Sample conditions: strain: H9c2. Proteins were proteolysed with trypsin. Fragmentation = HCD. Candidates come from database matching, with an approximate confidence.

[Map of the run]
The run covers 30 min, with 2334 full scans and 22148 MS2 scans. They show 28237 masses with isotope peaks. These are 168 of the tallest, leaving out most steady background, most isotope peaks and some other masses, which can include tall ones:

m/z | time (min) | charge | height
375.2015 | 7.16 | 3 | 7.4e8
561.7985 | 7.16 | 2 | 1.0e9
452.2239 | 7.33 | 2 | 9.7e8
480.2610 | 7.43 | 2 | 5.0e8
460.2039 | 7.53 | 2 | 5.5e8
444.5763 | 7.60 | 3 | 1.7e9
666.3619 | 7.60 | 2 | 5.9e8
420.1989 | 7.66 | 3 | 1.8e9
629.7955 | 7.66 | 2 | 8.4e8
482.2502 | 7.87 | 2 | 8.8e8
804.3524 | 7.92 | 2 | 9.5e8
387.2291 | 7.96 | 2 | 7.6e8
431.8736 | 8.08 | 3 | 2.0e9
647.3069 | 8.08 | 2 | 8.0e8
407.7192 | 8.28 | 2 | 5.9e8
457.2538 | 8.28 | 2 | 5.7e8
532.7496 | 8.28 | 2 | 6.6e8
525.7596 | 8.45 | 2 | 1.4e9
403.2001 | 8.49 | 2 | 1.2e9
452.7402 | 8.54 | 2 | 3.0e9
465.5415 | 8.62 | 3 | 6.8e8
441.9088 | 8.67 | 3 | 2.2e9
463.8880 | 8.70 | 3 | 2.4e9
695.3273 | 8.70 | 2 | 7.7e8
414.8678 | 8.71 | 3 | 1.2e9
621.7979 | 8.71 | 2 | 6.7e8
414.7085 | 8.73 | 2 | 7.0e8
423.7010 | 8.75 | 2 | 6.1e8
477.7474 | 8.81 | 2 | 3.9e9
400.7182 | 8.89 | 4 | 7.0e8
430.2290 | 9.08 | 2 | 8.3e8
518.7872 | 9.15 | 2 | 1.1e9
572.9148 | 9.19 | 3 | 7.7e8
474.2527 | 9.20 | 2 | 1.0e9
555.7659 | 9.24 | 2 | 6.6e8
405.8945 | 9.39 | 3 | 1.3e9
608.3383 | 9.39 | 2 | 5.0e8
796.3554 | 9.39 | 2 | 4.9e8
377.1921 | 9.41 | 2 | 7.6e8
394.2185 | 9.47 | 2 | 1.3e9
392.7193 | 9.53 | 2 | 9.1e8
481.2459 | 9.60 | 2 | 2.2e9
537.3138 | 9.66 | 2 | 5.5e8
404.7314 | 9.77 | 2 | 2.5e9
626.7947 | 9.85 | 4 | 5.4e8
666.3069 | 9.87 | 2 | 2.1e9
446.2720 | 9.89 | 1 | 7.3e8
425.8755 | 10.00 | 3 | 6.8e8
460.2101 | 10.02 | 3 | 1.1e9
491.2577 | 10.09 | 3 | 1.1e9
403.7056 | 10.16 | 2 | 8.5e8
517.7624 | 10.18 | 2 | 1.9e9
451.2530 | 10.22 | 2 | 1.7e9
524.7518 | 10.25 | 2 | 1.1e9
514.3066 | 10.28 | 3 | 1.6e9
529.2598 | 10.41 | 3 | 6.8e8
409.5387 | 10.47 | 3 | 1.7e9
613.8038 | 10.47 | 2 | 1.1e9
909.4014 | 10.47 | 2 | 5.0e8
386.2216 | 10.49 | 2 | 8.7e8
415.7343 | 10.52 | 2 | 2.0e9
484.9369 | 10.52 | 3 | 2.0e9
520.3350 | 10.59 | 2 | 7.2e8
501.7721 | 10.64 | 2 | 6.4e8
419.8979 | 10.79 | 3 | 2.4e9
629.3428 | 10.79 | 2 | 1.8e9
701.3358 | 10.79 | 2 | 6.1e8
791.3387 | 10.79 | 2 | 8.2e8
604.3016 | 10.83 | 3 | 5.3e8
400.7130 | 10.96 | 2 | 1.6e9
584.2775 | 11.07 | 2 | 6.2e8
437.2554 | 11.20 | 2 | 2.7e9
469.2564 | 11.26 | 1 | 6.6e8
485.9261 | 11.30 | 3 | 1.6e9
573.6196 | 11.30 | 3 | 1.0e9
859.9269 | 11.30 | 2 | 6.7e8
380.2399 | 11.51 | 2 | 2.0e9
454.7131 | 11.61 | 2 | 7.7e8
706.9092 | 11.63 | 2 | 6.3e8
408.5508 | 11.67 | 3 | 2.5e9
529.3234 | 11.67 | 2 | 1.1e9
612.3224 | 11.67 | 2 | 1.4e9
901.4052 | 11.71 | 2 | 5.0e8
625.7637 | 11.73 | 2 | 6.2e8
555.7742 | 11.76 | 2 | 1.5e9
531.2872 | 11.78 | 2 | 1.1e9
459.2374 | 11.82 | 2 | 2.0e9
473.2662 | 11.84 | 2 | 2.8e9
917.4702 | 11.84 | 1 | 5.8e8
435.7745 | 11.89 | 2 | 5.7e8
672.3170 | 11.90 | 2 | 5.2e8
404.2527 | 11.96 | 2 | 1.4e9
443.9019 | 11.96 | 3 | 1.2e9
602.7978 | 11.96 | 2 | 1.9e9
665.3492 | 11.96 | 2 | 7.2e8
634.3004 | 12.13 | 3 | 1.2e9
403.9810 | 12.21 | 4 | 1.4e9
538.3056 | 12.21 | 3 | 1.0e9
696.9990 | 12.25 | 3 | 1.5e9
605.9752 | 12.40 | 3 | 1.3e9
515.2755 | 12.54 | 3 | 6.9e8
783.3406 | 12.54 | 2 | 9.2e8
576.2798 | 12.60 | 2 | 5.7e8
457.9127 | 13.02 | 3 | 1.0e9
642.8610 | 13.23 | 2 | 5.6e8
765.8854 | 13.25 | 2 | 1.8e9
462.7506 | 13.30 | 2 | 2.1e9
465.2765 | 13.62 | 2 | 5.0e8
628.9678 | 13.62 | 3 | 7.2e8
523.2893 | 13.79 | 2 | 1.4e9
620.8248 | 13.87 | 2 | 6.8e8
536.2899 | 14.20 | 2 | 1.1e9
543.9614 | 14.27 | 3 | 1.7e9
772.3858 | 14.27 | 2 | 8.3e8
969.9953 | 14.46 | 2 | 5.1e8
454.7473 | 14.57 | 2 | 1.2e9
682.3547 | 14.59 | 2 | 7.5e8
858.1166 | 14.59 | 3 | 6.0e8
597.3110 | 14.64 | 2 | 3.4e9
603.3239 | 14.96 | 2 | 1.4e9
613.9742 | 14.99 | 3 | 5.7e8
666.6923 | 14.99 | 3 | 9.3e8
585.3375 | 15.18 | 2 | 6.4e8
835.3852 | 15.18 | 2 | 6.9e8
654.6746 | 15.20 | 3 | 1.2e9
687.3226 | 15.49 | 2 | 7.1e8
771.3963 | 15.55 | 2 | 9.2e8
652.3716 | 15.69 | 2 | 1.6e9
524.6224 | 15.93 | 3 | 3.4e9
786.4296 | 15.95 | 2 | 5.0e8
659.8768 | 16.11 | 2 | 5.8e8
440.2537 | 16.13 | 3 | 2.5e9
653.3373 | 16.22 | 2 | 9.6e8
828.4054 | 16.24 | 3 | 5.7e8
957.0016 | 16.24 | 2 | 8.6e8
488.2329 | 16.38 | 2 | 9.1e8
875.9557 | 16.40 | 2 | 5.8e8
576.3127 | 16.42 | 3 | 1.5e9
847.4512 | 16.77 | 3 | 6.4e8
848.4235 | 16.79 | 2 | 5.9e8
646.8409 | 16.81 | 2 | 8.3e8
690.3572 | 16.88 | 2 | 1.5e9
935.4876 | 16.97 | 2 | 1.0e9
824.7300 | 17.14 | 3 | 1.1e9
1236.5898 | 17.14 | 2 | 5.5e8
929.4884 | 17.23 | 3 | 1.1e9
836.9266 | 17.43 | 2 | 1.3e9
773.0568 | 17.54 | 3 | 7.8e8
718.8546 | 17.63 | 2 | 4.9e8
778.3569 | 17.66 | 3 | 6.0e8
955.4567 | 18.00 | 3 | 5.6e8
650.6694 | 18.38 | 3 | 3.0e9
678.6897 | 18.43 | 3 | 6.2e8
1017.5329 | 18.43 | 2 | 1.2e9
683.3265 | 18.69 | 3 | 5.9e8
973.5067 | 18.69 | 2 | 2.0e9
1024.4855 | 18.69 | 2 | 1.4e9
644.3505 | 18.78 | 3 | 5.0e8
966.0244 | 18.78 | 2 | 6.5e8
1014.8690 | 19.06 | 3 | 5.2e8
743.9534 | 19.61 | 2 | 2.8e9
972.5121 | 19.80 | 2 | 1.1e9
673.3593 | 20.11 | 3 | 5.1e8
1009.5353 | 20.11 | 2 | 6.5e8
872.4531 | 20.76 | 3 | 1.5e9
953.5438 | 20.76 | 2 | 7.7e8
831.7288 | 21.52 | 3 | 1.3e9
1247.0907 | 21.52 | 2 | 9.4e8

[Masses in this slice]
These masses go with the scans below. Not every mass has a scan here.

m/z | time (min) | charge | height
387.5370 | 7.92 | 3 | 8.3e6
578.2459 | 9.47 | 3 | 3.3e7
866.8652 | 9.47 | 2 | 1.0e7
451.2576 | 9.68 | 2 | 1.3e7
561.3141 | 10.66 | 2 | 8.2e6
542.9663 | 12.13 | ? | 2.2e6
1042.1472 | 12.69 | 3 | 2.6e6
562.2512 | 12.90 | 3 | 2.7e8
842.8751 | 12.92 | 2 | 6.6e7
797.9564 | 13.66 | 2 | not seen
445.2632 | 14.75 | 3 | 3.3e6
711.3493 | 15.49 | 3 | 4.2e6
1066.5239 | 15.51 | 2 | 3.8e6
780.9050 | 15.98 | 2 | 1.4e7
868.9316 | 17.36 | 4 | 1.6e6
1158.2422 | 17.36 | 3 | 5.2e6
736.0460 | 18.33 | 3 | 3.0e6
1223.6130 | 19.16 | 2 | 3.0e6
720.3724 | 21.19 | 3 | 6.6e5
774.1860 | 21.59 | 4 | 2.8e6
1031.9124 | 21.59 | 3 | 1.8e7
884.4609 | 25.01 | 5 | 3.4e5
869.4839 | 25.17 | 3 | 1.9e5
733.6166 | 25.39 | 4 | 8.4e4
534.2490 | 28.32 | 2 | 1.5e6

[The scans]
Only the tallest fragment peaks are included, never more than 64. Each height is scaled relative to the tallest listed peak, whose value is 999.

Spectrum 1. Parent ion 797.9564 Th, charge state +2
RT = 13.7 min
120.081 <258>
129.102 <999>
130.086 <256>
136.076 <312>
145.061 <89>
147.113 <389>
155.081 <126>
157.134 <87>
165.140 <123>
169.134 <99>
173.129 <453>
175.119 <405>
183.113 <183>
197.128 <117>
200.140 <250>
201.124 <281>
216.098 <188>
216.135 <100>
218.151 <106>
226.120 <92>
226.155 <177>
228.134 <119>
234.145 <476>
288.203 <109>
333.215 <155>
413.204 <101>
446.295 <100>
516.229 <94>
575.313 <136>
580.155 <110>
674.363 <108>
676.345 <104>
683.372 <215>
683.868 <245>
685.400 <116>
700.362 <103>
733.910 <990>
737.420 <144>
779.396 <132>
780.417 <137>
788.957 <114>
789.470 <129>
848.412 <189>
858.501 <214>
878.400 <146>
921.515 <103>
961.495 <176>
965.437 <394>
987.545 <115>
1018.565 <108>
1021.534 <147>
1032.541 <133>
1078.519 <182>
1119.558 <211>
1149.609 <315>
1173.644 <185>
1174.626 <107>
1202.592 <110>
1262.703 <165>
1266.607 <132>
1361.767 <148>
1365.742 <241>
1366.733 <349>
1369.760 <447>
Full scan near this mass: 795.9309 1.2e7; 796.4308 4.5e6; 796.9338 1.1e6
Interpreted peaks: y1 +K at 147.11, y2 +S at 234.15, y3 +V at 333.22, y4 +I at 446.30, y8 at 858.50, y9 +E at 987.55, y11 +SV at 1173.64, y13 +PV at 1369.76, y14^2 +P at 733.91, b2 +KP at 226.16, b7 at 737.42, b9 +PS at 921.52, b11 +LD at 1149.61, b11^2 at 575.31, b12 +I at 1262.70, b13 +V at 1361.77, y1-H2O at 129.10, y1-NH3 at 130.09, y2-H2O at 216.14, prec-H2O^2 at 788.96, internal-SVEP at 413.20
Peptide candidates:
  KPPVSVEPSLDIVSK - 99%

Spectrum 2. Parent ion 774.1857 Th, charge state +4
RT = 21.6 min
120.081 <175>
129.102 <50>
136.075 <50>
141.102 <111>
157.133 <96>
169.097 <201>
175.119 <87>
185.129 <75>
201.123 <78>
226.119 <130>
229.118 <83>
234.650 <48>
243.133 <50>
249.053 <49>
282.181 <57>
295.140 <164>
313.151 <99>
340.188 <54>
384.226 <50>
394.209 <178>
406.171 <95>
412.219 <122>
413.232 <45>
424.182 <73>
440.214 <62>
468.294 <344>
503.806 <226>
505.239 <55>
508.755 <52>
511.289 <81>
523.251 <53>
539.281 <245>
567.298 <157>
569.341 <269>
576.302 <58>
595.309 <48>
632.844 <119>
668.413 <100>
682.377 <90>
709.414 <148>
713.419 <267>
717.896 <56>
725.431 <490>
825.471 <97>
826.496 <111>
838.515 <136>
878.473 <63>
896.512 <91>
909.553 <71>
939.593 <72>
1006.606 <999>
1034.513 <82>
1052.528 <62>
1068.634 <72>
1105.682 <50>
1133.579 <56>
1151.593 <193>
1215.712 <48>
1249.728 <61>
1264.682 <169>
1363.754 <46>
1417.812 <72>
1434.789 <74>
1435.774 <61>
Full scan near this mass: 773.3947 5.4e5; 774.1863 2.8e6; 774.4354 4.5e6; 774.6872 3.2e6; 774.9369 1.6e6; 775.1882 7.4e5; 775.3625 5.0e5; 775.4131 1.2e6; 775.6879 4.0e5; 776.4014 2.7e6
Interpreted peaks: y1 +R at 175.12, y4 +PPV at 468.29, y4^2 at 234.65, y5 +T at 569.34, y6 +V at 668.41, y7 +G at 725.43, y8 +L at 838.52, y9 +A at 909.55, y10 +P at 1006.61, y10^2 at 503.81, y11 +V at 1105.68, y13 +GS at 1249.73, y15 +PA at 1417.81, y15^2 at 709.41, b2 +VE at 229.12, b5 +GGP at 440.21, b6 +V at 539.28, b11 at 1052.53, b12 +V at 1151.59, b13 +L at 1264.68, b14 +V at 1363.75, b15 +A at 1434.79, b11-H2O at 1034.51, b12-H2O at 1133.58, a2 at 201.12, a5 at 412.22, a6 at 511.29, internal-PA-CO at 141.10, internal-AI-CO at 157.13, internal-PA at 169.10, internal-AI at 185.13, internal-PAG at 226.12, internal-LE at 243.13, internal-PAL at 282.18, internal-PAGS at 313.15, internal-PLE at 340.19
Peptide candidates:
  VEGGPVPLESSVLVAIEPAGSVPALGVTPPVR - 99%

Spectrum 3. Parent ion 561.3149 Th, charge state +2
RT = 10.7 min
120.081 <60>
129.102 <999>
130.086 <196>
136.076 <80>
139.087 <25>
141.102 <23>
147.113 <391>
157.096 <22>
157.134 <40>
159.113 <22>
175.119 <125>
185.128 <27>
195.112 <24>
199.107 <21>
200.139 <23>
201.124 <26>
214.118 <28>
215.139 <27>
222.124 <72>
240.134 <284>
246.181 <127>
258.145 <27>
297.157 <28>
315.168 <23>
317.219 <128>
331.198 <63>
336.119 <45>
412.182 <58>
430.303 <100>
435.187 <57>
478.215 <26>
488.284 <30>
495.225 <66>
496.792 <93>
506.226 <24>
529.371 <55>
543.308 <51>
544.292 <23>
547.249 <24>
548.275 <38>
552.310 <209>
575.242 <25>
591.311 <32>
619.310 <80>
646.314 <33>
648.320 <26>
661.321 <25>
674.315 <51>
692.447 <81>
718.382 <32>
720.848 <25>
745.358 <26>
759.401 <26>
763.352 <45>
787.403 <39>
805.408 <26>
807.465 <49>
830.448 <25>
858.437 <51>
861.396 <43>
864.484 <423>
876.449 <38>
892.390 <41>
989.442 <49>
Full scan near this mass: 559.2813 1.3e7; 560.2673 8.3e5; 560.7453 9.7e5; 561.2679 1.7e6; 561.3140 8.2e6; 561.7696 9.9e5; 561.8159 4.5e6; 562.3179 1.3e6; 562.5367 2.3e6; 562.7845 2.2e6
Interpreted peaks: y1 +K at 147.11, y2 +V at 246.18, y3 +A at 317.22, y4 +L at 430.30, y5 +V at 529.37, y7 +DY at 807.47, y8 +G at 864.48, y9^2 +K at 496.79, b2 +EK at 258.15, b3 +G at 315.17, b7 at 805.41, b8 +A at 876.45, y1-H2O at 129.10, y1-NH3 at 130.09, y9-NH3^2 at 488.28, b2-H2O at 240.13, b3-H2O at 297.16, b4-H2O at 412.18, b5-H2O at 575.24, b6-H2O at 674.32, b7-H2O at 787.40, b8-H2O at 858.44, prec-H2O^2 at 552.31, internal-LA-CO at 157.13, internal-LA at 185.13, internal-GDY at 336.12, internal-GDYV at 435.19, Y immonium at 136.08
Peptide candidates:
  EKGDYVLAVK - 99%

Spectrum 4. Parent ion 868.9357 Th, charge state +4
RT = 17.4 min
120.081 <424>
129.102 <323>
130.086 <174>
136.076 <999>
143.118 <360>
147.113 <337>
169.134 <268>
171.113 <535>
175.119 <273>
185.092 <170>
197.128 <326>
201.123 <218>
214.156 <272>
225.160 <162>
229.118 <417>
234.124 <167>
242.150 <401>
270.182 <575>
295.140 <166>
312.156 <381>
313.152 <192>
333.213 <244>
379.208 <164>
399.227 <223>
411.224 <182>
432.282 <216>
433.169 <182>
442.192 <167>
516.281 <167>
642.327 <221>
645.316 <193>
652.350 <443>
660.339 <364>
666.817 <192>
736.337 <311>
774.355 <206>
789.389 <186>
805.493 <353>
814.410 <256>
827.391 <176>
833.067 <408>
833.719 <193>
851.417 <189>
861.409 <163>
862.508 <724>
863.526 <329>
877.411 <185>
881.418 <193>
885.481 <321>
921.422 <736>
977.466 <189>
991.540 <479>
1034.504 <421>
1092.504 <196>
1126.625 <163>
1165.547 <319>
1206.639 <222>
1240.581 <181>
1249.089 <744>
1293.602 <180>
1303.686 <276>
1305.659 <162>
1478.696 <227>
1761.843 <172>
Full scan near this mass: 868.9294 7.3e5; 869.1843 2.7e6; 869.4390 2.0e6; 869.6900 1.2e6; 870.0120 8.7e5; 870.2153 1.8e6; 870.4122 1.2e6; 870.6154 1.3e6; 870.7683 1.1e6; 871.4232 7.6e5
Interpreted peaks: y1 +K at 147.11, y3 +SV at 333.21, y4 +V at 432.28, y8 at 862.51, y9 +E at 991.54, y11 +SQ at 1206.64, y12 +P at 1303.69, y12^2 at 652.35, b2 +GL at 171.11, b3 +V at 270.18, b4 +E at 399.23, y1-H2O at 129.10, y1-NH3 at 130.09, a2 at 143.12, internal-PSQ-H2O at 295.14, internal-PVD at 312.16, internal-PSQ at 313.15, internal-PVDV at 411.22, internal-PSQE at 442.19, Y immonium at 136.08
Peptide candidates:
  GLVEPVDVVDNGDGTHTVTYTPSQEGPYIVSVK - 85%
  another sequence or form - 15%
Probable second peptide in the scan: TPFVTNPGYDTENGIQLPGTSHQQPSVGQQMIFEEHGFR [z=5] - y1 at 175.12, y3 at 379.21, y5 at 645.32, b6 at 660.34, y6 at 774.36, b8 at 814.41, y7 at 921.42, y8 at 1034.50, b10 at 1092.50, y9 at 1165.55, y10 at 1293.60, y12 at 1478.70, y15 at 1761.84

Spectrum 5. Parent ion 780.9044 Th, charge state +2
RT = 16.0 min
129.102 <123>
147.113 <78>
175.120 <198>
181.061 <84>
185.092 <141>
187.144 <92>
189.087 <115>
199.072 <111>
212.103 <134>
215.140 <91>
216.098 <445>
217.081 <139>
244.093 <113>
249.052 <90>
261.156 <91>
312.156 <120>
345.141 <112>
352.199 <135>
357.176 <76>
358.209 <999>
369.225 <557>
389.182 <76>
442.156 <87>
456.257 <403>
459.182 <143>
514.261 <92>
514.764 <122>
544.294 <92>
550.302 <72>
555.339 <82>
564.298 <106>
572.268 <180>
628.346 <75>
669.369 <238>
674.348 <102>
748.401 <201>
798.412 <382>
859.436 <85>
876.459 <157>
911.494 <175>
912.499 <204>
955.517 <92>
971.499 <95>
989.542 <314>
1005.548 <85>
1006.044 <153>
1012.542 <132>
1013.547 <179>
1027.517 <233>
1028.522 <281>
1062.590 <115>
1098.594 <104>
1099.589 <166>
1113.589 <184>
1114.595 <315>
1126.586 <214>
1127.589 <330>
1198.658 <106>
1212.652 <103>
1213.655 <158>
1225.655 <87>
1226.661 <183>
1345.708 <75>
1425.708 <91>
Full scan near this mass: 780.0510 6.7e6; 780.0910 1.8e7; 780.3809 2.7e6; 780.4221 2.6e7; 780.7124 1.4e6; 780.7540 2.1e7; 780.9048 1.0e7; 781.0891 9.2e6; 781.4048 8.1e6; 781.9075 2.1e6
Interpreted peaks: y1 +K at 147.11, y2 +N at 261.16, y3 +P at 358.21, y7 at 748.40, y8 +Q at 876.46, y9 +L at 989.54, y12 +ENI at 1345.71, b2 +SQ at 216.10, b3 +E at 345.14, b4 +N at 459.18, b5 +I at 572.27, y1-H2O at 129.10, y6-NH3 at 674.35, y8-NH3 at 859.44, y11-H2O at 1198.66, b2-NH3 at 199.07, b4-NH3 at 442.16, internal-ENI at 357.18
Peptide candidates:
  SQENILQGFSVPNK - 99%
Probable second peptide in the scan: DTLTSRPAQGVVTTLENVSPPR [z=3] - y1 at 175.12, b2 at 217.08, y3 at 369.23, y4 at 456.26, y6 at 669.37, y7 at 798.41, y8 at 911.49, y9 at 1012.54, b10 at 1027.52, y10 at 1113.59, b11 at 1126.59, y11 at 1212.65, b12 at 1225.66

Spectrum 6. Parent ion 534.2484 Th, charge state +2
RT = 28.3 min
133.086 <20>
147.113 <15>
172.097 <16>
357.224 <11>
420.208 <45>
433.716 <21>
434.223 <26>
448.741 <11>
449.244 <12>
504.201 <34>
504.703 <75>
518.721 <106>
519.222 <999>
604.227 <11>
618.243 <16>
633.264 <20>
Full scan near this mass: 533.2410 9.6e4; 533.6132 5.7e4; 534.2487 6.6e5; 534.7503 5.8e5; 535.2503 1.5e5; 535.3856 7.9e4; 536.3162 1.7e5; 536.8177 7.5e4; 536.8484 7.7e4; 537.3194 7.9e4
Interpreted peaks: none made
Peptide candidates: unassigned

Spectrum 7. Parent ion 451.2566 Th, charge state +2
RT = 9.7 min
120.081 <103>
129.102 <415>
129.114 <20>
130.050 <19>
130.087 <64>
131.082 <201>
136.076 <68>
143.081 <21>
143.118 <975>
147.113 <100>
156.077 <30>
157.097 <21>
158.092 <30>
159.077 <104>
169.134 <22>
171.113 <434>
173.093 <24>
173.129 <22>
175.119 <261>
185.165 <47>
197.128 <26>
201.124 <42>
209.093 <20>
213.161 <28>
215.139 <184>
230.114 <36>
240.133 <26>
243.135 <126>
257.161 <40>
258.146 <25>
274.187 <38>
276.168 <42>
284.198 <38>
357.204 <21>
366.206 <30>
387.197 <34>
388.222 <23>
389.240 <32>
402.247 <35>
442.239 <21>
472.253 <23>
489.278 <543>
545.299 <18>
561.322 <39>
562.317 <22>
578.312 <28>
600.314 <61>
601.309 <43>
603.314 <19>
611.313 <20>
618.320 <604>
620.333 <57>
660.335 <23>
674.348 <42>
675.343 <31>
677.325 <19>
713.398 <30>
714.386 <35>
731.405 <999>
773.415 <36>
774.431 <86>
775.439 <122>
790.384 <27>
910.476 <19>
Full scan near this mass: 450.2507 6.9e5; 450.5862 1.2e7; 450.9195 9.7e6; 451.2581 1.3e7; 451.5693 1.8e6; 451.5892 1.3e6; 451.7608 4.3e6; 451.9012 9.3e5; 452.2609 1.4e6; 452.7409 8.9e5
Interpreted peaks: y1 +R at 175.12, y2 +V at 274.19, y3 +Q at 402.25, y4 +S at 489.28, y5 +E at 618.32, y6 +L at 731.41, y6^2 at 366.21, b2 +AV at 171.11, b3 +L at 284.20, y1-NH3 at 158.09, y2-NH3 at 257.16, y4-NH3 at 472.25, y5-H2O at 600.31, y6-H2O at 713.40, y6-H2O^2 at 357.20, a2 at 143.12, internal-VL-CO at 185.17, internal-VL at 213.16, internal-LE-CO at 215.14, internal-LE at 243.14, R immonium at 129.11
Peptide candidates:
  AVLESQVR - 99%

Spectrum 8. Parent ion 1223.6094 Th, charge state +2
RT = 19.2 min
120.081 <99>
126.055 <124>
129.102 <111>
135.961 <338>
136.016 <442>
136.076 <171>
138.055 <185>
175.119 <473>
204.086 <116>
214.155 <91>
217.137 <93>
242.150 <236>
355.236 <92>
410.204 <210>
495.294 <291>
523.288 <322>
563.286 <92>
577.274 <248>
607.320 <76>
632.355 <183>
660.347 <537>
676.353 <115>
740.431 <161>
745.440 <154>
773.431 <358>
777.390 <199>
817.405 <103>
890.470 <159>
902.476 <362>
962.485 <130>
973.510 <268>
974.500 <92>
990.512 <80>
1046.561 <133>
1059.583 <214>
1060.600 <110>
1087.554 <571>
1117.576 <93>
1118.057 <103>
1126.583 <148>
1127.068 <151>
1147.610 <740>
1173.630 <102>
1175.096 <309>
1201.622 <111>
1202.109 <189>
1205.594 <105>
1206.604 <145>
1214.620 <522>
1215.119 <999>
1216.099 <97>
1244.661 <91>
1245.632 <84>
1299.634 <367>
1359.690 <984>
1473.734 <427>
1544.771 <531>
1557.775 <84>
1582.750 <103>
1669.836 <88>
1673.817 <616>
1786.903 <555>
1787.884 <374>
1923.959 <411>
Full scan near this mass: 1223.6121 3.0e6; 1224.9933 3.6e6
Interpreted peaks: y1 +R at 175.12, y4 +SWE at 577.27, y6 +TV at 777.39, y7 +L at 890.47, y9 +GV at 1046.56, y10 +T at 1147.61, y12 +PD at 1359.69, y13 +N at 1473.73, y14 +A at 1544.77, y15 +E at 1673.82, y16 +L at 1786.90, y17 +H at 1923.96, y17^2 at 962.49, y21^2 at 1175.10, b4 at 410.20, b5 +L at 523.29, b6 +H at 660.35, b7 +L at 773.43, b8 +E at 902.48, b9 +A at 973.51, b10 +N at 1087.55, b12 +PD at 1299.63, y20-NH3^2 at 1118.06, a5 at 495.29, a6 at 632.36, a7 at 745.44, prec-H2O^2 at 1214.62, prec-NH3^2 at 1215.12
Peptide candidates:
  PPTNLHLEANPDTGVLTVSWER - 90%

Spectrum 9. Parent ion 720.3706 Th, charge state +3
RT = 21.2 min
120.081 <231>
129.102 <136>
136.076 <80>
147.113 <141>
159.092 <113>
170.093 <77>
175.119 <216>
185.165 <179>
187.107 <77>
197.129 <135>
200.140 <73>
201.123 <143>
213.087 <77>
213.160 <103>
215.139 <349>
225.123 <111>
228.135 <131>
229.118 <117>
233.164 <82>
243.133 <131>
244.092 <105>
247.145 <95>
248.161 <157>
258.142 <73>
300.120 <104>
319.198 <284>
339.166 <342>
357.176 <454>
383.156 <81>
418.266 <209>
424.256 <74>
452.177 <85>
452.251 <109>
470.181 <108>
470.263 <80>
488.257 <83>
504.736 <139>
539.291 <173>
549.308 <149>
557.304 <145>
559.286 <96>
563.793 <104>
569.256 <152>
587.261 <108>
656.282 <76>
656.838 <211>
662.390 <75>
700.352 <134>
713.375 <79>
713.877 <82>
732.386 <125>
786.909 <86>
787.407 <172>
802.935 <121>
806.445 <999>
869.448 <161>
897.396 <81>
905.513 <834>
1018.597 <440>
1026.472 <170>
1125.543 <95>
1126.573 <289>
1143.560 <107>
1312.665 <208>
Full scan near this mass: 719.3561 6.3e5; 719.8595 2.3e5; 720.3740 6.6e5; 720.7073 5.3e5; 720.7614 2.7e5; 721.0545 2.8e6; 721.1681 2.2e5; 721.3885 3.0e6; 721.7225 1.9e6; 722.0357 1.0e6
Interpreted peaks: y1 +R at 175.12, y6 at 732.39, y7 +H at 869.45, y10 +GSI at 1126.57, y10^2 at 563.79, y11 +W at 1312.67, y11^2 at 656.84, y12^2 +I at 713.38, y13^2 +F at 786.91, b2 +LD at 229.12, b3 +Q at 357.18, b3-H2O at 339.17, a2 at 201.12, internal-GSI at 258.14, F immonium at 120.08, W immonium at 159.09, y12^2+i at 713.88
Peptide candidates:
  LDQMVFIWGSIHTLVEDR - 99%
Probable second peptide in the scan: EINLSPDSTSVIVSGLMVATK [z=3] - y1 at 147.11, b2 at 243.13, y2 at 248.16, y3 at 319.20, y4 at 418.27, b4 at 470.26, y5 at 549.31, y6 at 662.39, y8 at 806.45, y9 at 905.51, y10 at 1018.60

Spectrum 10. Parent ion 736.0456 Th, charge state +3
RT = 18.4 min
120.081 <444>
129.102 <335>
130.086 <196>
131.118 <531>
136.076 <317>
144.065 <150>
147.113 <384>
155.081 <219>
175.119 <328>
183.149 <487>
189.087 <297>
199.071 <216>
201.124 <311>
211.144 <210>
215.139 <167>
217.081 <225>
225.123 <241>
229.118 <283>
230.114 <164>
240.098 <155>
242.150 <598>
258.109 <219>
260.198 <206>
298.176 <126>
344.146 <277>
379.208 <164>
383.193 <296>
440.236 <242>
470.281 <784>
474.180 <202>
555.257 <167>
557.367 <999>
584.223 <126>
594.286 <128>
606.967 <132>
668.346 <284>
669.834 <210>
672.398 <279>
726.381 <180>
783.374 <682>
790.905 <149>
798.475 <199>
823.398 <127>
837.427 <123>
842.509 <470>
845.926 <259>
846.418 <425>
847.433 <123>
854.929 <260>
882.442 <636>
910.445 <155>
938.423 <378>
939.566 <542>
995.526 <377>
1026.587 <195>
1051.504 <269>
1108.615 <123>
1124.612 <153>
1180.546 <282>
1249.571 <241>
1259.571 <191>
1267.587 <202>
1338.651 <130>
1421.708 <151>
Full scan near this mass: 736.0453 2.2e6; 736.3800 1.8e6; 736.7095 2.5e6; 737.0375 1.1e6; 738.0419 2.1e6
Interpreted peaks: y1 +K at 147.11, y2 +I at 260.20, y5 +PSI at 557.37, y6 +D at 672.40, y8 +GI at 842.51, y9 +P at 939.57, y9^2 at 470.28, y10 +S at 1026.59, y18^2 at 995.53, b2 +DT at 217.08, b4 +QE at 474.18, b7 +IVH at 823.40, b8 +D at 938.42, b9 +L at 1051.50, b10 +E at 1180.55, b11 +S at 1267.59, y1-H2O at 129.10, y1-NH3 at 130.09, b2-H2O at 199.07, b11-H2O at 1249.57, a2 at 189.09, internal-PSI at 298.18, internal-PGID at 383.19
Peptide candidates:
  DTQEIVHDLESPGIDPSIIK - 99%
Probable second peptide in the scan: TRLQQELDDLLVDLDHQR [z=3] - y1 at 175.12, y3 at 440.24, y5 at 668.35, y6 at 783.37, y7 at 882.44, y9 at 1108.62

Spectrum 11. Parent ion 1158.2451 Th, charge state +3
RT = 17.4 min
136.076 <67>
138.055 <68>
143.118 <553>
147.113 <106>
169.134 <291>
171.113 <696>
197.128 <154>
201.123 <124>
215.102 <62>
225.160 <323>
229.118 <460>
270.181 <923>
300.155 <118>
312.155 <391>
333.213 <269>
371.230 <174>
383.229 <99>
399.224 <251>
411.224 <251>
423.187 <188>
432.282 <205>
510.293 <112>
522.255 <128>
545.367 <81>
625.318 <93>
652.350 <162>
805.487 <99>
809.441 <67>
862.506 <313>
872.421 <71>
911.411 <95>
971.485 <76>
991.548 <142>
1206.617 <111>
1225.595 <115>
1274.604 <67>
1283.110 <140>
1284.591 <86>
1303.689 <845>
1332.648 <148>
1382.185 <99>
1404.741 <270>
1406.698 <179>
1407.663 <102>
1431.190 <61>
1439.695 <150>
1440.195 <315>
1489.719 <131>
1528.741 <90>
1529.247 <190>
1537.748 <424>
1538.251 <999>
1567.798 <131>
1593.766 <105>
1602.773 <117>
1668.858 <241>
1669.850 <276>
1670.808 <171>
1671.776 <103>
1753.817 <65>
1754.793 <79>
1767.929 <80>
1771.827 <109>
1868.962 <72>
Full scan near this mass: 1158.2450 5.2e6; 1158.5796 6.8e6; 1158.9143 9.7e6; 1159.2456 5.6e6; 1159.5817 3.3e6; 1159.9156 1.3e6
Same neutral mass as scan 4, at another charge and at about the same time. The peaks in common include scan 4's b4, y1, y3, y4, y8, y9, y12 and y12^2.
Interpreted peaks: y1 +K at 147.11, y3 +SV at 333.21, y4 +V at 432.28, y5 +I at 545.37, y7 +PY at 805.49, y8 +G at 862.51, y9 +E at 991.55, y12 +PSQ at 1303.69, y12^2 at 652.35, y13 +T at 1404.74, y14 +Y at 1567.80, y15 +T at 1668.86, y16 +V at 1767.93, y17 +T at 1868.96, y23^2 at 1225.60, y24^2 +D at 1283.11, y25^2 +V at 1332.65, y26^2 +V at 1382.19, y27^2 +D at 1439.70, y29^2 +PV at 1537.75, b2 +GL at 171.11, b3 +V at 270.18, b4 +E at 399.22, b8 at 809.44, y24-NH3^2 at 1274.60, y27-NH3^2 at 1431.19, y29-H2O^2 at 1528.74, y29-NH3^2 at 1529.25, y30-NH3^2 at 1593.77, a2 at 143.12, a4 at 371.23, internal-PV-CO at 169.13, internal-PV at 197.13, internal-TV at 201.12, internal-VD at 215.10, internal-VE at 229.12, internal-PVD at 312.16, internal-PVDV at 411.22, internal-PVDVV at 510.29, internal-PVDVVD at 625.32, Y immonium at 136.08, y27^2+i at 1440.20, y29^2+i at 1538.25, y15+i at 1669.85
Peptide candidates:
  GLVEPVDVVDNGDGTHTVTYTPSQEGPYIVSVK - 99%

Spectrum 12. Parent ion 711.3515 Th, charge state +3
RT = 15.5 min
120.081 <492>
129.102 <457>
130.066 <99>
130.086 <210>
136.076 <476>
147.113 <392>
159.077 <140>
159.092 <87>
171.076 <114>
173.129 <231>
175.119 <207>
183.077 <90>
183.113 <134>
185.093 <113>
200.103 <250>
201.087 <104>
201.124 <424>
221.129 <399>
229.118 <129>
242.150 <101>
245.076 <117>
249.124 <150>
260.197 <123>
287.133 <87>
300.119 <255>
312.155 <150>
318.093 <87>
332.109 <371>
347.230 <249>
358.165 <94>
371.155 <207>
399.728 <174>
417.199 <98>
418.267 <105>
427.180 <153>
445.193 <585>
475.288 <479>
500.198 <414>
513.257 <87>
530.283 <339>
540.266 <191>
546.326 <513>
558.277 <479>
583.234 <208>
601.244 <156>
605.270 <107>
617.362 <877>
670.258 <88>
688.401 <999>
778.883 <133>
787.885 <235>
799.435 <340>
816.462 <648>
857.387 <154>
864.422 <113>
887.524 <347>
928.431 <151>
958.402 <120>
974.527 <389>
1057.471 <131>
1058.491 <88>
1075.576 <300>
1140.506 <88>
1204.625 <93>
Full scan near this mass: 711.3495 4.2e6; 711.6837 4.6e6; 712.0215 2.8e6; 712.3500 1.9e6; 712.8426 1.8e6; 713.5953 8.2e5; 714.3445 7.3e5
Interpreted peaks: y1 +K at 147.11, y2 +L at 260.20, y3 +S at 347.23, y4 +A at 418.27, y5 +G at 475.29, y6 +A at 546.33, y7 +A at 617.36, y8 +A at 688.40, y9 +Q at 816.46, y11 +SA at 974.53, y12 +T at 1075.58, y13 +E at 1204.63, y17^2 at 787.89, b2 +LS at 201.12, b4 +ED at 445.19, b5 +L at 558.28, b8 +PSD at 857.39, b9 +A at 928.43, b10 +E at 1057.47, y1-H2O at 129.10, y1-NH3 at 130.09, y9-NH3 at 799.44, y9-H2O^2 at 399.73, y17-H2O^2 at 778.88, b2-H2O at 183.11, b3-H2O at 312.16, b4-H2O at 427.18, b5-H2O at 540.27, b11-H2O at 1140.51, a2 at 173.13, a4 at 417.20, a5 at 530.28, internal-SA at 159.08, internal-AE-H2O at 183.08, internal-PS at 185.09, internal-AQ at 200.10, internal-AE at 201.09, internal-DL at 229.12, internal-ED at 245.08, internal-SAQ at 287.13, internal-PSD at 300.12, internal-SED at 332.11, internal-PSDA at 371.16, internal-PSDAE at 500.20, internal-PSDAET at 601.24
Peptide candidates:
  LSEDLPSDAETSAQAAAGASLK - 99%

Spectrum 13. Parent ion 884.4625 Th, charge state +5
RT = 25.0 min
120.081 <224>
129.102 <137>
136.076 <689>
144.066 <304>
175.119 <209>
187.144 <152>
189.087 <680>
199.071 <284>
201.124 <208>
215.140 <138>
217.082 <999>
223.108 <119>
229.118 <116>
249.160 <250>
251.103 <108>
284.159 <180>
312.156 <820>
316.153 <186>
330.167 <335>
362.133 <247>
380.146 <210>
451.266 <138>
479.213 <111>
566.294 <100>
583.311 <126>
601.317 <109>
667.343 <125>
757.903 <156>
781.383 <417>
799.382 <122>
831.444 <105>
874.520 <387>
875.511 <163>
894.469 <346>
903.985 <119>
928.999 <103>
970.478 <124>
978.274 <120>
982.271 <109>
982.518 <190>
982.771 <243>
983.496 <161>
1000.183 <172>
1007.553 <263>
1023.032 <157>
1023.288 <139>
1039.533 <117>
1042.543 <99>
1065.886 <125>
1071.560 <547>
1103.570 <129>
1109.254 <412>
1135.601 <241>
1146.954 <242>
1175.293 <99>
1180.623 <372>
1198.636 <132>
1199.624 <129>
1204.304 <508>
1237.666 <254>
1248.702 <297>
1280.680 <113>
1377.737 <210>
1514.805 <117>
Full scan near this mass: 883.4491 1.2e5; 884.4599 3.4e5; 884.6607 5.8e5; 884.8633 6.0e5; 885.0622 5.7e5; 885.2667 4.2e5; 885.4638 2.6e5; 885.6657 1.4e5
Interpreted peaks: y1 +R at 175.12, y3 +YL at 451.27, y4 +D at 566.29, y5 +T at 667.34, y6 +N at 781.38, y7 +L at 894.47, y8 +L at 1007.55, y9 +Q at 1135.60, y10 +L at 1248.70, y11 +E at 1377.74, y12 +H at 1514.81, y12^2 at 757.90, y13^2 +F at 831.44, y25^3 at 1042.54, y26^3 +S at 1071.56, y27^3 +I at 1109.25, y28^3 +L at 1146.95, y29^3 +T at 1180.62, y30^3 +A at 1204.30, b2 +DT at 217.08, b3 +I at 330.17, y19-H2O^2 at 1198.64, b2-H2O at 199.07, b3-H2O at 312.16, a2 at 189.09, internal-TI-CO at 187.14, internal-IS at 201.12, internal-TI at 215.14, internal-YS-CO at 223.11, internal-EV at 229.12, internal-YS at 251.10, internal-SEV at 316.15, internal-YSE-H2O at 362.13, internal-YSE at 380.15, internal-YSEV at 479.21, F immonium at 120.08, Y immonium at 136.08
Peptide candidates:
  DTIYSEVATLISQNESRPHFLIELFHELQLLNTDYLR - 99%

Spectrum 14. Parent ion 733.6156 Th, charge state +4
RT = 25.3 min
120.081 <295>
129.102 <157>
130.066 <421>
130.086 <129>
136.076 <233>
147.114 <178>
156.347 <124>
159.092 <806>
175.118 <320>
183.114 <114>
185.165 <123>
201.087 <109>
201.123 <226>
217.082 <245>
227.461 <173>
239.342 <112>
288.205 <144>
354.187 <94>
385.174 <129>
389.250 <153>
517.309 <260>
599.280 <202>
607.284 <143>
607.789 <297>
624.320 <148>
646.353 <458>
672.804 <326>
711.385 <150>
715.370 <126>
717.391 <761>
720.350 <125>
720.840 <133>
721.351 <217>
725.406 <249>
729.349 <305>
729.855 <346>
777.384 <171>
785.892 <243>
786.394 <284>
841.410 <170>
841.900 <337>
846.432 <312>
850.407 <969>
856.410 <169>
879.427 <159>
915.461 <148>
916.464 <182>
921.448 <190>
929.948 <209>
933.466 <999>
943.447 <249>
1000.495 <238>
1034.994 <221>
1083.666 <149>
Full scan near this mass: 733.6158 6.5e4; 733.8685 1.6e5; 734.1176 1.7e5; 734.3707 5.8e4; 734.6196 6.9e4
Interpreted peaks: y1 +R at 175.12, y2 +L at 288.21, y3 +T at 389.25, y4 +Q at 517.31, y5 +E at 646.35, y6 +A at 717.39, y7 +E at 846.43, y8 +S at 933.47, b10^2 at 607.28, b11^2 +M at 672.80, b12^2 +L at 729.35, b13^2 +L at 785.89, b14^2 +E at 850.41, b15^2 +W at 943.45, y8-H2O at 915.46, b12-H2O^2 at 720.35, b12-NH3^2 at 720.84, b13-NH3^2 at 777.38, b14-H2O^2 at 841.41, b14-NH3^2 at 841.90, b17-NH3^2 at 1034.99, internal-TV-H2O at 183.11, internal-AE at 201.09, internal-TV at 201.12, internal-DT at 217.08, F immonium at 120.08, W immonium at 159.09, b12^2+i at 729.86, b13^2+i at 786.39
Peptide candidates:
  QAEEFRDTVHMLLEWLSEAEQTLR - 99%

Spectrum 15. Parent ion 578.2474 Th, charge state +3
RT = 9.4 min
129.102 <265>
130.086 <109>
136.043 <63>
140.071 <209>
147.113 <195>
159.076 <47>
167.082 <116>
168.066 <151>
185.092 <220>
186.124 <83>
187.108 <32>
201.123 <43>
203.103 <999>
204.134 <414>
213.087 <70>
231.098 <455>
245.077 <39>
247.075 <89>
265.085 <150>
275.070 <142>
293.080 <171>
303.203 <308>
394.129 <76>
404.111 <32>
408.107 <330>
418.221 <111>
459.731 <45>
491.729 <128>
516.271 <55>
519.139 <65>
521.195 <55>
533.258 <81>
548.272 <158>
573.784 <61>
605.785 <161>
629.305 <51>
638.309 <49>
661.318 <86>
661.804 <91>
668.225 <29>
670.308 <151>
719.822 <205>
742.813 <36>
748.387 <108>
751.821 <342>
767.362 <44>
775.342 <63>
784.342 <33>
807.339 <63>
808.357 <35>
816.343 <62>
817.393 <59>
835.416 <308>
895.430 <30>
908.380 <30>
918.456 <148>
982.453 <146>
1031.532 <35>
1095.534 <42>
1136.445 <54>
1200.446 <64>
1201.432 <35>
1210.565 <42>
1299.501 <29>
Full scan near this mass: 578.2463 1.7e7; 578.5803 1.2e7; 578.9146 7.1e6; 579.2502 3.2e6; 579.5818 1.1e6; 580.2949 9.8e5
Interpreted peaks: y1 +K at 147.11, y2 +G at 204.13, y3 +V at 303.20, y5 +DD at 533.26, y7 +SK at 748.39, y8 +S at 835.42, y9 +M[+15.9949] at 982.45, y9^2 at 491.73, y10 +L at 1095.53, y10^2 at 548.27, y11 +D at 1210.57, y11^2 at 605.79, y12^2 +E at 670.31, y13^2 +M[+31.9898] at 751.82, y14^2 +E at 816.34, b2 +TE at 231.10, b3 +M[+31.9898] at 394.13, y1-H2O at 129.10, y1-NH3 at 130.09, y2-H2O at 186.12, y2-NH3 at 187.11, y9-CH4SO at 918.46, y9-CH4SO^2 at 459.73, y10-CH4SO at 1031.53, y10-CH4SO^2 at 516.27, y11-CH4SO^2 at 573.78, y12-CH4SO^2 at 638.31, y13-CH4SO^2 at 719.82, y13-H2O^2 at 742.81, y14-CH4SO^2 at 784.34, y14-H2O^2 at 807.34, b2-H2O at 213.09, a2 at 203.10, internal-ED at 245.08, internal-EM[+31.9898]-CO at 265.09, internal-EM[+31.9898]-H2O at 275.07, internal-EM[+31.9898] at 293.08, internal-M[+31.9898]ED at 408.11, internal-M[+31.9898]EDL at 521.20
Peptide candidates:
  TEM[+31.9898]EDLM[+15.9949]SSKDDVGK - 90%

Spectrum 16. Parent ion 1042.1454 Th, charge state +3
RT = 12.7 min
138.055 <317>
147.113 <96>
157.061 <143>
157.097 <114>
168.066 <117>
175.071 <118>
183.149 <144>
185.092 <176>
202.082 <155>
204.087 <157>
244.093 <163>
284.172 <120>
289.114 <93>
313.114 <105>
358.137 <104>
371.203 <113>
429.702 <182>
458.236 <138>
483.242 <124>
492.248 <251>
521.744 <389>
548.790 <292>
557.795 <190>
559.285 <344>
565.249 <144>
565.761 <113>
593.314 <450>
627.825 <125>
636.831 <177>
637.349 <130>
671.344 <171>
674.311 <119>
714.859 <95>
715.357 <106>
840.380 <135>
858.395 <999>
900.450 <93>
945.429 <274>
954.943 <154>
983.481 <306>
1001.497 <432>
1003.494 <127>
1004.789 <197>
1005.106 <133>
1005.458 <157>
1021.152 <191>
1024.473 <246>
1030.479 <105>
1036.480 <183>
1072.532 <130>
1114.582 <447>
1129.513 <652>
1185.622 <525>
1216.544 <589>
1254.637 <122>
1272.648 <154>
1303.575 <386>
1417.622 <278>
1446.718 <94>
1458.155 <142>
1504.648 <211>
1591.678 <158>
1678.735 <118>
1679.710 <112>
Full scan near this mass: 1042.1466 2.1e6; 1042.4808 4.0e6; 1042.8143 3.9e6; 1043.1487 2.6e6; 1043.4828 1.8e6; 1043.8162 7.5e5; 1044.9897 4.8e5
Interpreted peaks: y1 +K at 147.11, y2 +H at 284.17, y3 +S at 371.20, y4 +S at 458.24, y5 +T at 559.29, y6 +D at 674.31, y8 +PS at 858.40, y8^2 at 429.70, y9 +S at 945.43, y10^2 +P at 521.74, y11 +S at 1129.51, y12 +S at 1216.54, y13 +S at 1303.58, y14 +N at 1417.62, y15 +S at 1504.65, y16 +S at 1591.68, b9 at 900.45, b10 +T at 1001.50, b11 +L at 1114.58, b12 +A at 1185.62, b13 +S at 1272.65, b15 +SS at 1446.72, y8-H2O at 840.38, y10-H2O at 1024.47, b10-H2O at 983.48, b13-H2O at 1254.64, a2 at 183.15, prec-NH3^3 at 1036.48, internal-SS-H2O at 157.06, internal-PS-CO at 157.10, internal-SS at 175.07, internal-PS at 185.09, internal-SN at 202.08, internal-SSN at 289.11
Peptide candidates:
  LPGPSLM[+15.9949]STTLASSSSSSNSSSPSPSDTSSHK - 80%
  PLGPSLM[+15.9949]STTLASSSSSSNSSSPSPSDTSSHK - 20%
Two adjacent residues could be the other way round.

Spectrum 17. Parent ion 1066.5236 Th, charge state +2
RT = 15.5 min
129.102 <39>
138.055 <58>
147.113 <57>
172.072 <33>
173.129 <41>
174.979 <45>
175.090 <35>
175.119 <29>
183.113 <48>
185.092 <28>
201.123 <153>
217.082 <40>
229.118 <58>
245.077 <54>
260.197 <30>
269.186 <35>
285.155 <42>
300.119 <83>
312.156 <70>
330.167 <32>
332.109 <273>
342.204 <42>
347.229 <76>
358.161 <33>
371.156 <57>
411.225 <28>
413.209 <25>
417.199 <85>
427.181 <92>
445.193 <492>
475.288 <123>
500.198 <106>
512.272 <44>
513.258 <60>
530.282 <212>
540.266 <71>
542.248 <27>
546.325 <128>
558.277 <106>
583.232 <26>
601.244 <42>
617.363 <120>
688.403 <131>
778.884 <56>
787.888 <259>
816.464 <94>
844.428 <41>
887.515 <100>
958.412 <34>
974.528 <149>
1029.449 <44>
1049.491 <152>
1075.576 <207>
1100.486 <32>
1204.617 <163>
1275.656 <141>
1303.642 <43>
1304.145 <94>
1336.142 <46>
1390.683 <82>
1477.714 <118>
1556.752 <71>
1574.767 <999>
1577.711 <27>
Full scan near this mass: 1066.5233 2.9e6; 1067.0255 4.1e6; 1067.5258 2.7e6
Same neutral mass as scan 12, at another charge and at about the same time. Recurring here: that scan's y6, y7, y8, y9, y11, y12, y13 and y17^2.
Interpreted peaks: y1 +K at 147.11, y2 +L at 260.20, y3 +S at 347.23, y5 +GA at 475.29, y6 +A at 546.33, y7 +A at 617.36, y8 +A at 688.40, y9 +Q at 816.46, y11 +SA at 974.53, y12 +T at 1075.58, y13 +E at 1204.62, y14 +A at 1275.66, y15 +D at 1390.68, y16 +S at 1477.71, y17 +P at 1574.77, y17^2 at 787.89, y18^2 +L at 844.43, b2 +LS at 201.12, b3 +E at 330.17, b4 +D at 445.19, b5 +L at 558.28, y1-H2O at 129.10, y17-H2O at 1556.75, y17-H2O^2 at 778.88, b2-H2O at 183.11, b3-H2O at 312.16, b4-H2O at 427.18, b5-H2O at 540.27, a2 at 173.13, a4 at 417.20, a5 at 530.28, internal-PS at 185.09, internal-SE at 217.08, internal-DL at 229.12, internal-ED at 245.08, internal-PSD at 300.12, internal-SED at 332.11, internal-EDL at 358.16, internal-PSDA at 371.16, internal-PSDAE at 500.20, internal-PSDAET at 601.24
Peptide candidates:
  LSEDLPSDAETSAQAAAGASLK - 99%

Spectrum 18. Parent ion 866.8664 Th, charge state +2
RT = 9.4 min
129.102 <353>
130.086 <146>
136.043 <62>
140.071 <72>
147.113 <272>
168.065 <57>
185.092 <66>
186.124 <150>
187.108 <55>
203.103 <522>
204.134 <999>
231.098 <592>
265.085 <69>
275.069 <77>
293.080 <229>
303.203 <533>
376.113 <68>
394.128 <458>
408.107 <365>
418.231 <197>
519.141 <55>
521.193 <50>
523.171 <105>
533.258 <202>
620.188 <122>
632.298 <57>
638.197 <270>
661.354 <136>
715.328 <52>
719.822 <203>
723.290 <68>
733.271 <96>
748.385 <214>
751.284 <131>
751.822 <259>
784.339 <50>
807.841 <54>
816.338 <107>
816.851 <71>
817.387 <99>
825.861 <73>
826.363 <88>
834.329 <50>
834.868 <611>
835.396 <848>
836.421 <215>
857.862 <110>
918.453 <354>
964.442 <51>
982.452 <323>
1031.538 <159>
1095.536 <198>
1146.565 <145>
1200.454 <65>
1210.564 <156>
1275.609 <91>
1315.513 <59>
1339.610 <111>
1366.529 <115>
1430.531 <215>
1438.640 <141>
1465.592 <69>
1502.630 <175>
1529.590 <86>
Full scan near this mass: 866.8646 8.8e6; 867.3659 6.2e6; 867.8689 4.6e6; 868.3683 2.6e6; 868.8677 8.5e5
Same neutral mass as scan 15, at another charge and at about the same time. Shared peaks include scan 15's y3, y5, y7, y9, y10, y11, y13^2 and y14^2.
Interpreted peaks: y1 +K at 147.11, y2 +G at 204.13, y3 +V at 303.20, y4 +D at 418.23, y5 +D at 533.26, y6 +K at 661.35, y7 +S at 748.39, y9 +M[+15.9949]S at 982.45, y10 +L at 1095.54, y11 +D at 1210.56, y12 +E at 1339.61, y13 +M[+31.9898] at 1502.63, y13^2 at 751.82, y14^2 +E at 816.34, b2 +TE at 231.10, b3 +M[+31.9898] at 394.13, b4 +E at 523.17, b5 +D at 638.20, b6 +L at 751.28, b11 at 1315.51, b12 +D at 1430.53, b13 +V at 1529.59, y1-H2O at 129.10, y1-NH3 at 130.09, y2-H2O at 186.12, y2-NH3 at 187.11, y9-CH4SO at 918.45, y9-H2O at 964.44, y10-CH4SO at 1031.54, y11-CH4SO at 1146.57, y12-CH4SO at 1275.61, y13-CH4SO at 1438.64, y13-CH4SO^2 at 719.82, y14-CH4SO^2 at 784.34, b5-H2O at 620.19, b6-H2O at 733.27, b12-CH4SO at 1366.53, b13-CH4SO at 1465.59, a2 at 203.10, a6 at 723.29, prec-CH4SO^2 at 834.87, prec-H2O^2 at 857.86, internal-EM[+31.9898]-CO at 265.09, internal-EM[+31.9898]-H2O at 275.07, internal-EM[+31.9898] at 293.08, internal-M[+31.9898]ED at 408.11, internal-M[+31.9898]EDL at 521.19
Peptide candidates:
  TEM[+31.9898]EDLM[+15.9949]SSKDDVGK - 90%

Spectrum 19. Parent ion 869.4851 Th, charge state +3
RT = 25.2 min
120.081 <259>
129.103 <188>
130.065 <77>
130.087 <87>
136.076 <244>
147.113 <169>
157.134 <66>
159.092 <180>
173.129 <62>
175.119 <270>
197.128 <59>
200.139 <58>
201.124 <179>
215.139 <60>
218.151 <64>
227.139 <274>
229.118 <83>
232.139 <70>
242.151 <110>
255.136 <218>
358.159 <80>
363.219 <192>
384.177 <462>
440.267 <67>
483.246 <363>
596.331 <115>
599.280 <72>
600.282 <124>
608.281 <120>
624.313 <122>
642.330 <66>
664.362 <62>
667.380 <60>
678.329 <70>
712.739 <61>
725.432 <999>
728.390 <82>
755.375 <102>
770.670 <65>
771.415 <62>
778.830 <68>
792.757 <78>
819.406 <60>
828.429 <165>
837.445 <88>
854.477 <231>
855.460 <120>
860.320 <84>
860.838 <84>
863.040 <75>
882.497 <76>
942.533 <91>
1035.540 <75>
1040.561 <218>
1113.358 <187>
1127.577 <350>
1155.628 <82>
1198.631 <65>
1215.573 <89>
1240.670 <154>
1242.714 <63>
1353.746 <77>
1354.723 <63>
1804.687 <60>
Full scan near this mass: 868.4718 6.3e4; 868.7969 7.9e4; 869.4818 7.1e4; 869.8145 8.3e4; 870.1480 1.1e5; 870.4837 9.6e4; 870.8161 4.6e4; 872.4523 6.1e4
Interpreted peaks: none made
Peptide candidates: not identified

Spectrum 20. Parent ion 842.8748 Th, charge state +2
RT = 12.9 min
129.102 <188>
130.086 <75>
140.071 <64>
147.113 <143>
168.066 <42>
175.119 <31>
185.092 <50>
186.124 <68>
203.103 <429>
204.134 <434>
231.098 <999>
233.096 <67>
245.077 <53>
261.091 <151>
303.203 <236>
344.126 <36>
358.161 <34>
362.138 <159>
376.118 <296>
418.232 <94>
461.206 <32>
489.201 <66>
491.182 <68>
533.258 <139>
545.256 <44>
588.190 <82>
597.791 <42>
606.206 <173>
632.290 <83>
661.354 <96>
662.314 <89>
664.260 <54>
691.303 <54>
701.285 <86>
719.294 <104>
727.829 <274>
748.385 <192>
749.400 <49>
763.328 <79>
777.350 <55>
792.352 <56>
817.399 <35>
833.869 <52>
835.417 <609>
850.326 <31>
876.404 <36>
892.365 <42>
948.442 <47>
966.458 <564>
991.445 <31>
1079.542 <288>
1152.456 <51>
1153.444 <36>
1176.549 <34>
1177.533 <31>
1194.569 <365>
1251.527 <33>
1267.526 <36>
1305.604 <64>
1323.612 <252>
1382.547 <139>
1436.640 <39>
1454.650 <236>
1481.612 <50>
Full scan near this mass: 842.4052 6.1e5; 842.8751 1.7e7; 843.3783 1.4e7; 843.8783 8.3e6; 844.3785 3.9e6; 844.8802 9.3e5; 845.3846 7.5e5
Relative to scan 18, the neutral mass is about 47.98 Da lighter. Shared peaks include that scan's b2, y1, y2, y3, y4, y5, y6 and y7. Shifted by that mass, divided by the ion's charge: that scan's b11 to 1267.53, b12 to 1382.55, b13 to 1481.61, y13 to 1454.65, y13^2 to 727.83.
Interpreted peaks: y1 +K at 147.11, y2 +G at 204.13, y3 +V at 303.20, y4 +D at 418.23, y5 +D at 533.26, y6 +K at 661.35, y7 +S at 748.39, y8 +S at 835.42, y9 +M at 966.46, y10 +L at 1079.54, y11 +D at 1194.57, y11^2 at 597.79, y12 +E at 1323.61, y12^2 at 662.31, y13 +M at 1454.65, y13^2 at 727.83, y14^2 +E at 792.35, b2 +TE at 231.10, b3 +M at 362.14, b4 +E at 491.18, b5 +D at 606.21, b6 +L at 719.29, b7 +M at 850.33, b11 at 1267.53, b12 +D at 1382.55, b13 +V at 1481.61, y1-H2O at 129.10, y1-NH3 at 130.09, y2-H2O at 186.12, y8-H2O at 817.40, y9-H2O at 948.44, y11-H2O at 1176.55, y11-NH3 at 1177.53, y12-H2O at 1305.60, y13-H2O at 1436.64, b3-H2O at 344.13, b6-H2O at 701.29, a2 at 203.10, prec-H2O^2 at 833.87, internal-EM-CO at 233.10, internal-ED at 245.08, internal-EM at 261.09, internal-EDL at 358.16, internal-MED at 376.12, internal-MEDL at 489.20
Peptide candidates:
  TEMEDLMSSKDDVGK - 99%

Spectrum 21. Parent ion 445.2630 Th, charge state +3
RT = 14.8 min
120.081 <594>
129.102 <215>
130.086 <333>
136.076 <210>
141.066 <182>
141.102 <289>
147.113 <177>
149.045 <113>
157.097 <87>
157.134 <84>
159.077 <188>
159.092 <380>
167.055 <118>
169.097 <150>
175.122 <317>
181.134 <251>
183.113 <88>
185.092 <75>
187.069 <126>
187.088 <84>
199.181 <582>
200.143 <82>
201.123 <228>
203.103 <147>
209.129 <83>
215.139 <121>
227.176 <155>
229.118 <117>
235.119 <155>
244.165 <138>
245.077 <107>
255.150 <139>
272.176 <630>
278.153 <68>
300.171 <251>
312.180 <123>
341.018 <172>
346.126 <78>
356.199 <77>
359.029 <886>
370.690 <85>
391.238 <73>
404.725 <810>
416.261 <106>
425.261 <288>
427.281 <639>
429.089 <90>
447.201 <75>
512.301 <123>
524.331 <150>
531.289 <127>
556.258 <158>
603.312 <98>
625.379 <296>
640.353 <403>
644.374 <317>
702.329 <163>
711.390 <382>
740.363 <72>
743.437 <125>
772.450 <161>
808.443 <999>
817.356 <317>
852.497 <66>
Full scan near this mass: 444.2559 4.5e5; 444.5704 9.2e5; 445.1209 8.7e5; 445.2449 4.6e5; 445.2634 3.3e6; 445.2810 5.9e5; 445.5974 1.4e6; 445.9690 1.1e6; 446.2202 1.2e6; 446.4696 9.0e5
Interpreted peaks: y1 +R at 175.12, y3 +HL at 425.26, y4 +S at 512.30, y6 +GA at 640.35, y7 +A at 711.39, y7^2 at 356.20, y8 +P at 808.44, y8^2 at 404.73, b2 +IL at 227.18, a2 at 199.18, W immonium at 159.09
Peptide candidates:
  ILWIPAGASHLR - 99%

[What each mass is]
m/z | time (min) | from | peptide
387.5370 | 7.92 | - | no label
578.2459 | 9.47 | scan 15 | TEM[+31.9898]EDLM[+15.9949]SSKDDVGK
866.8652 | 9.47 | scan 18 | TEM[+31.9898]EDLM[+15.9949]SSKDDVGK
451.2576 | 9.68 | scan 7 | AVLESQVR
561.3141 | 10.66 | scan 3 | EKGDYVLAVK
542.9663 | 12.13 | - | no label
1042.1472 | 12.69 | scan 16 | LPGPSLM[+15.9949]STTLASSSSSSNSSSPSPSDTSSHK (uncertain)
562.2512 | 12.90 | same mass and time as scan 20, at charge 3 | TEMEDLMSSKDDVGK
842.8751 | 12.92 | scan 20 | TEMEDLMSSKDDVGK
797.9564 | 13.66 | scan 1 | KPPVSVEPSLDIVSK
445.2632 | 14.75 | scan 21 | ILWIPAGASHLR
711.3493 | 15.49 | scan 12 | LSEDLPSDAETSAQAAAGASLK
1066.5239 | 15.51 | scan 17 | LSEDLPSDAETSAQAAAGASLK
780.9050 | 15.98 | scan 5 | SQENILQGFSVPNK
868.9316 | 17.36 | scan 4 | GLVEPVDVVDNGDGTHTVTYTPSQEGPYIVSVK
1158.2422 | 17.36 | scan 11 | GLVEPVDVVDNGDGTHTVTYTPSQEGPYIVSVK
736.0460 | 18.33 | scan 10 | DTQEIVHDLESPGIDPSIIK
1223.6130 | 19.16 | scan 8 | PPTNLHLEANPDTGVLTVSWER
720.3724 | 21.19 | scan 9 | LDQMVFIWGSIHTLVEDR
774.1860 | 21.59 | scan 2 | VEGGPVPLESSVLVAIEPAGSVPALGVTPPVR
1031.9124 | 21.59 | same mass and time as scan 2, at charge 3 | VEGGPVPLESSVLVAIEPAGSVPALGVTPPVR
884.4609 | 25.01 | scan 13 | DTIYSEVATLISQNESRPHFLIELFHELQLLNTDYLR
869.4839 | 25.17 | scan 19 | no label
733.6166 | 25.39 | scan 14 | QAEEFRDTVHMLLEWLSEAEQTLR
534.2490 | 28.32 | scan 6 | no label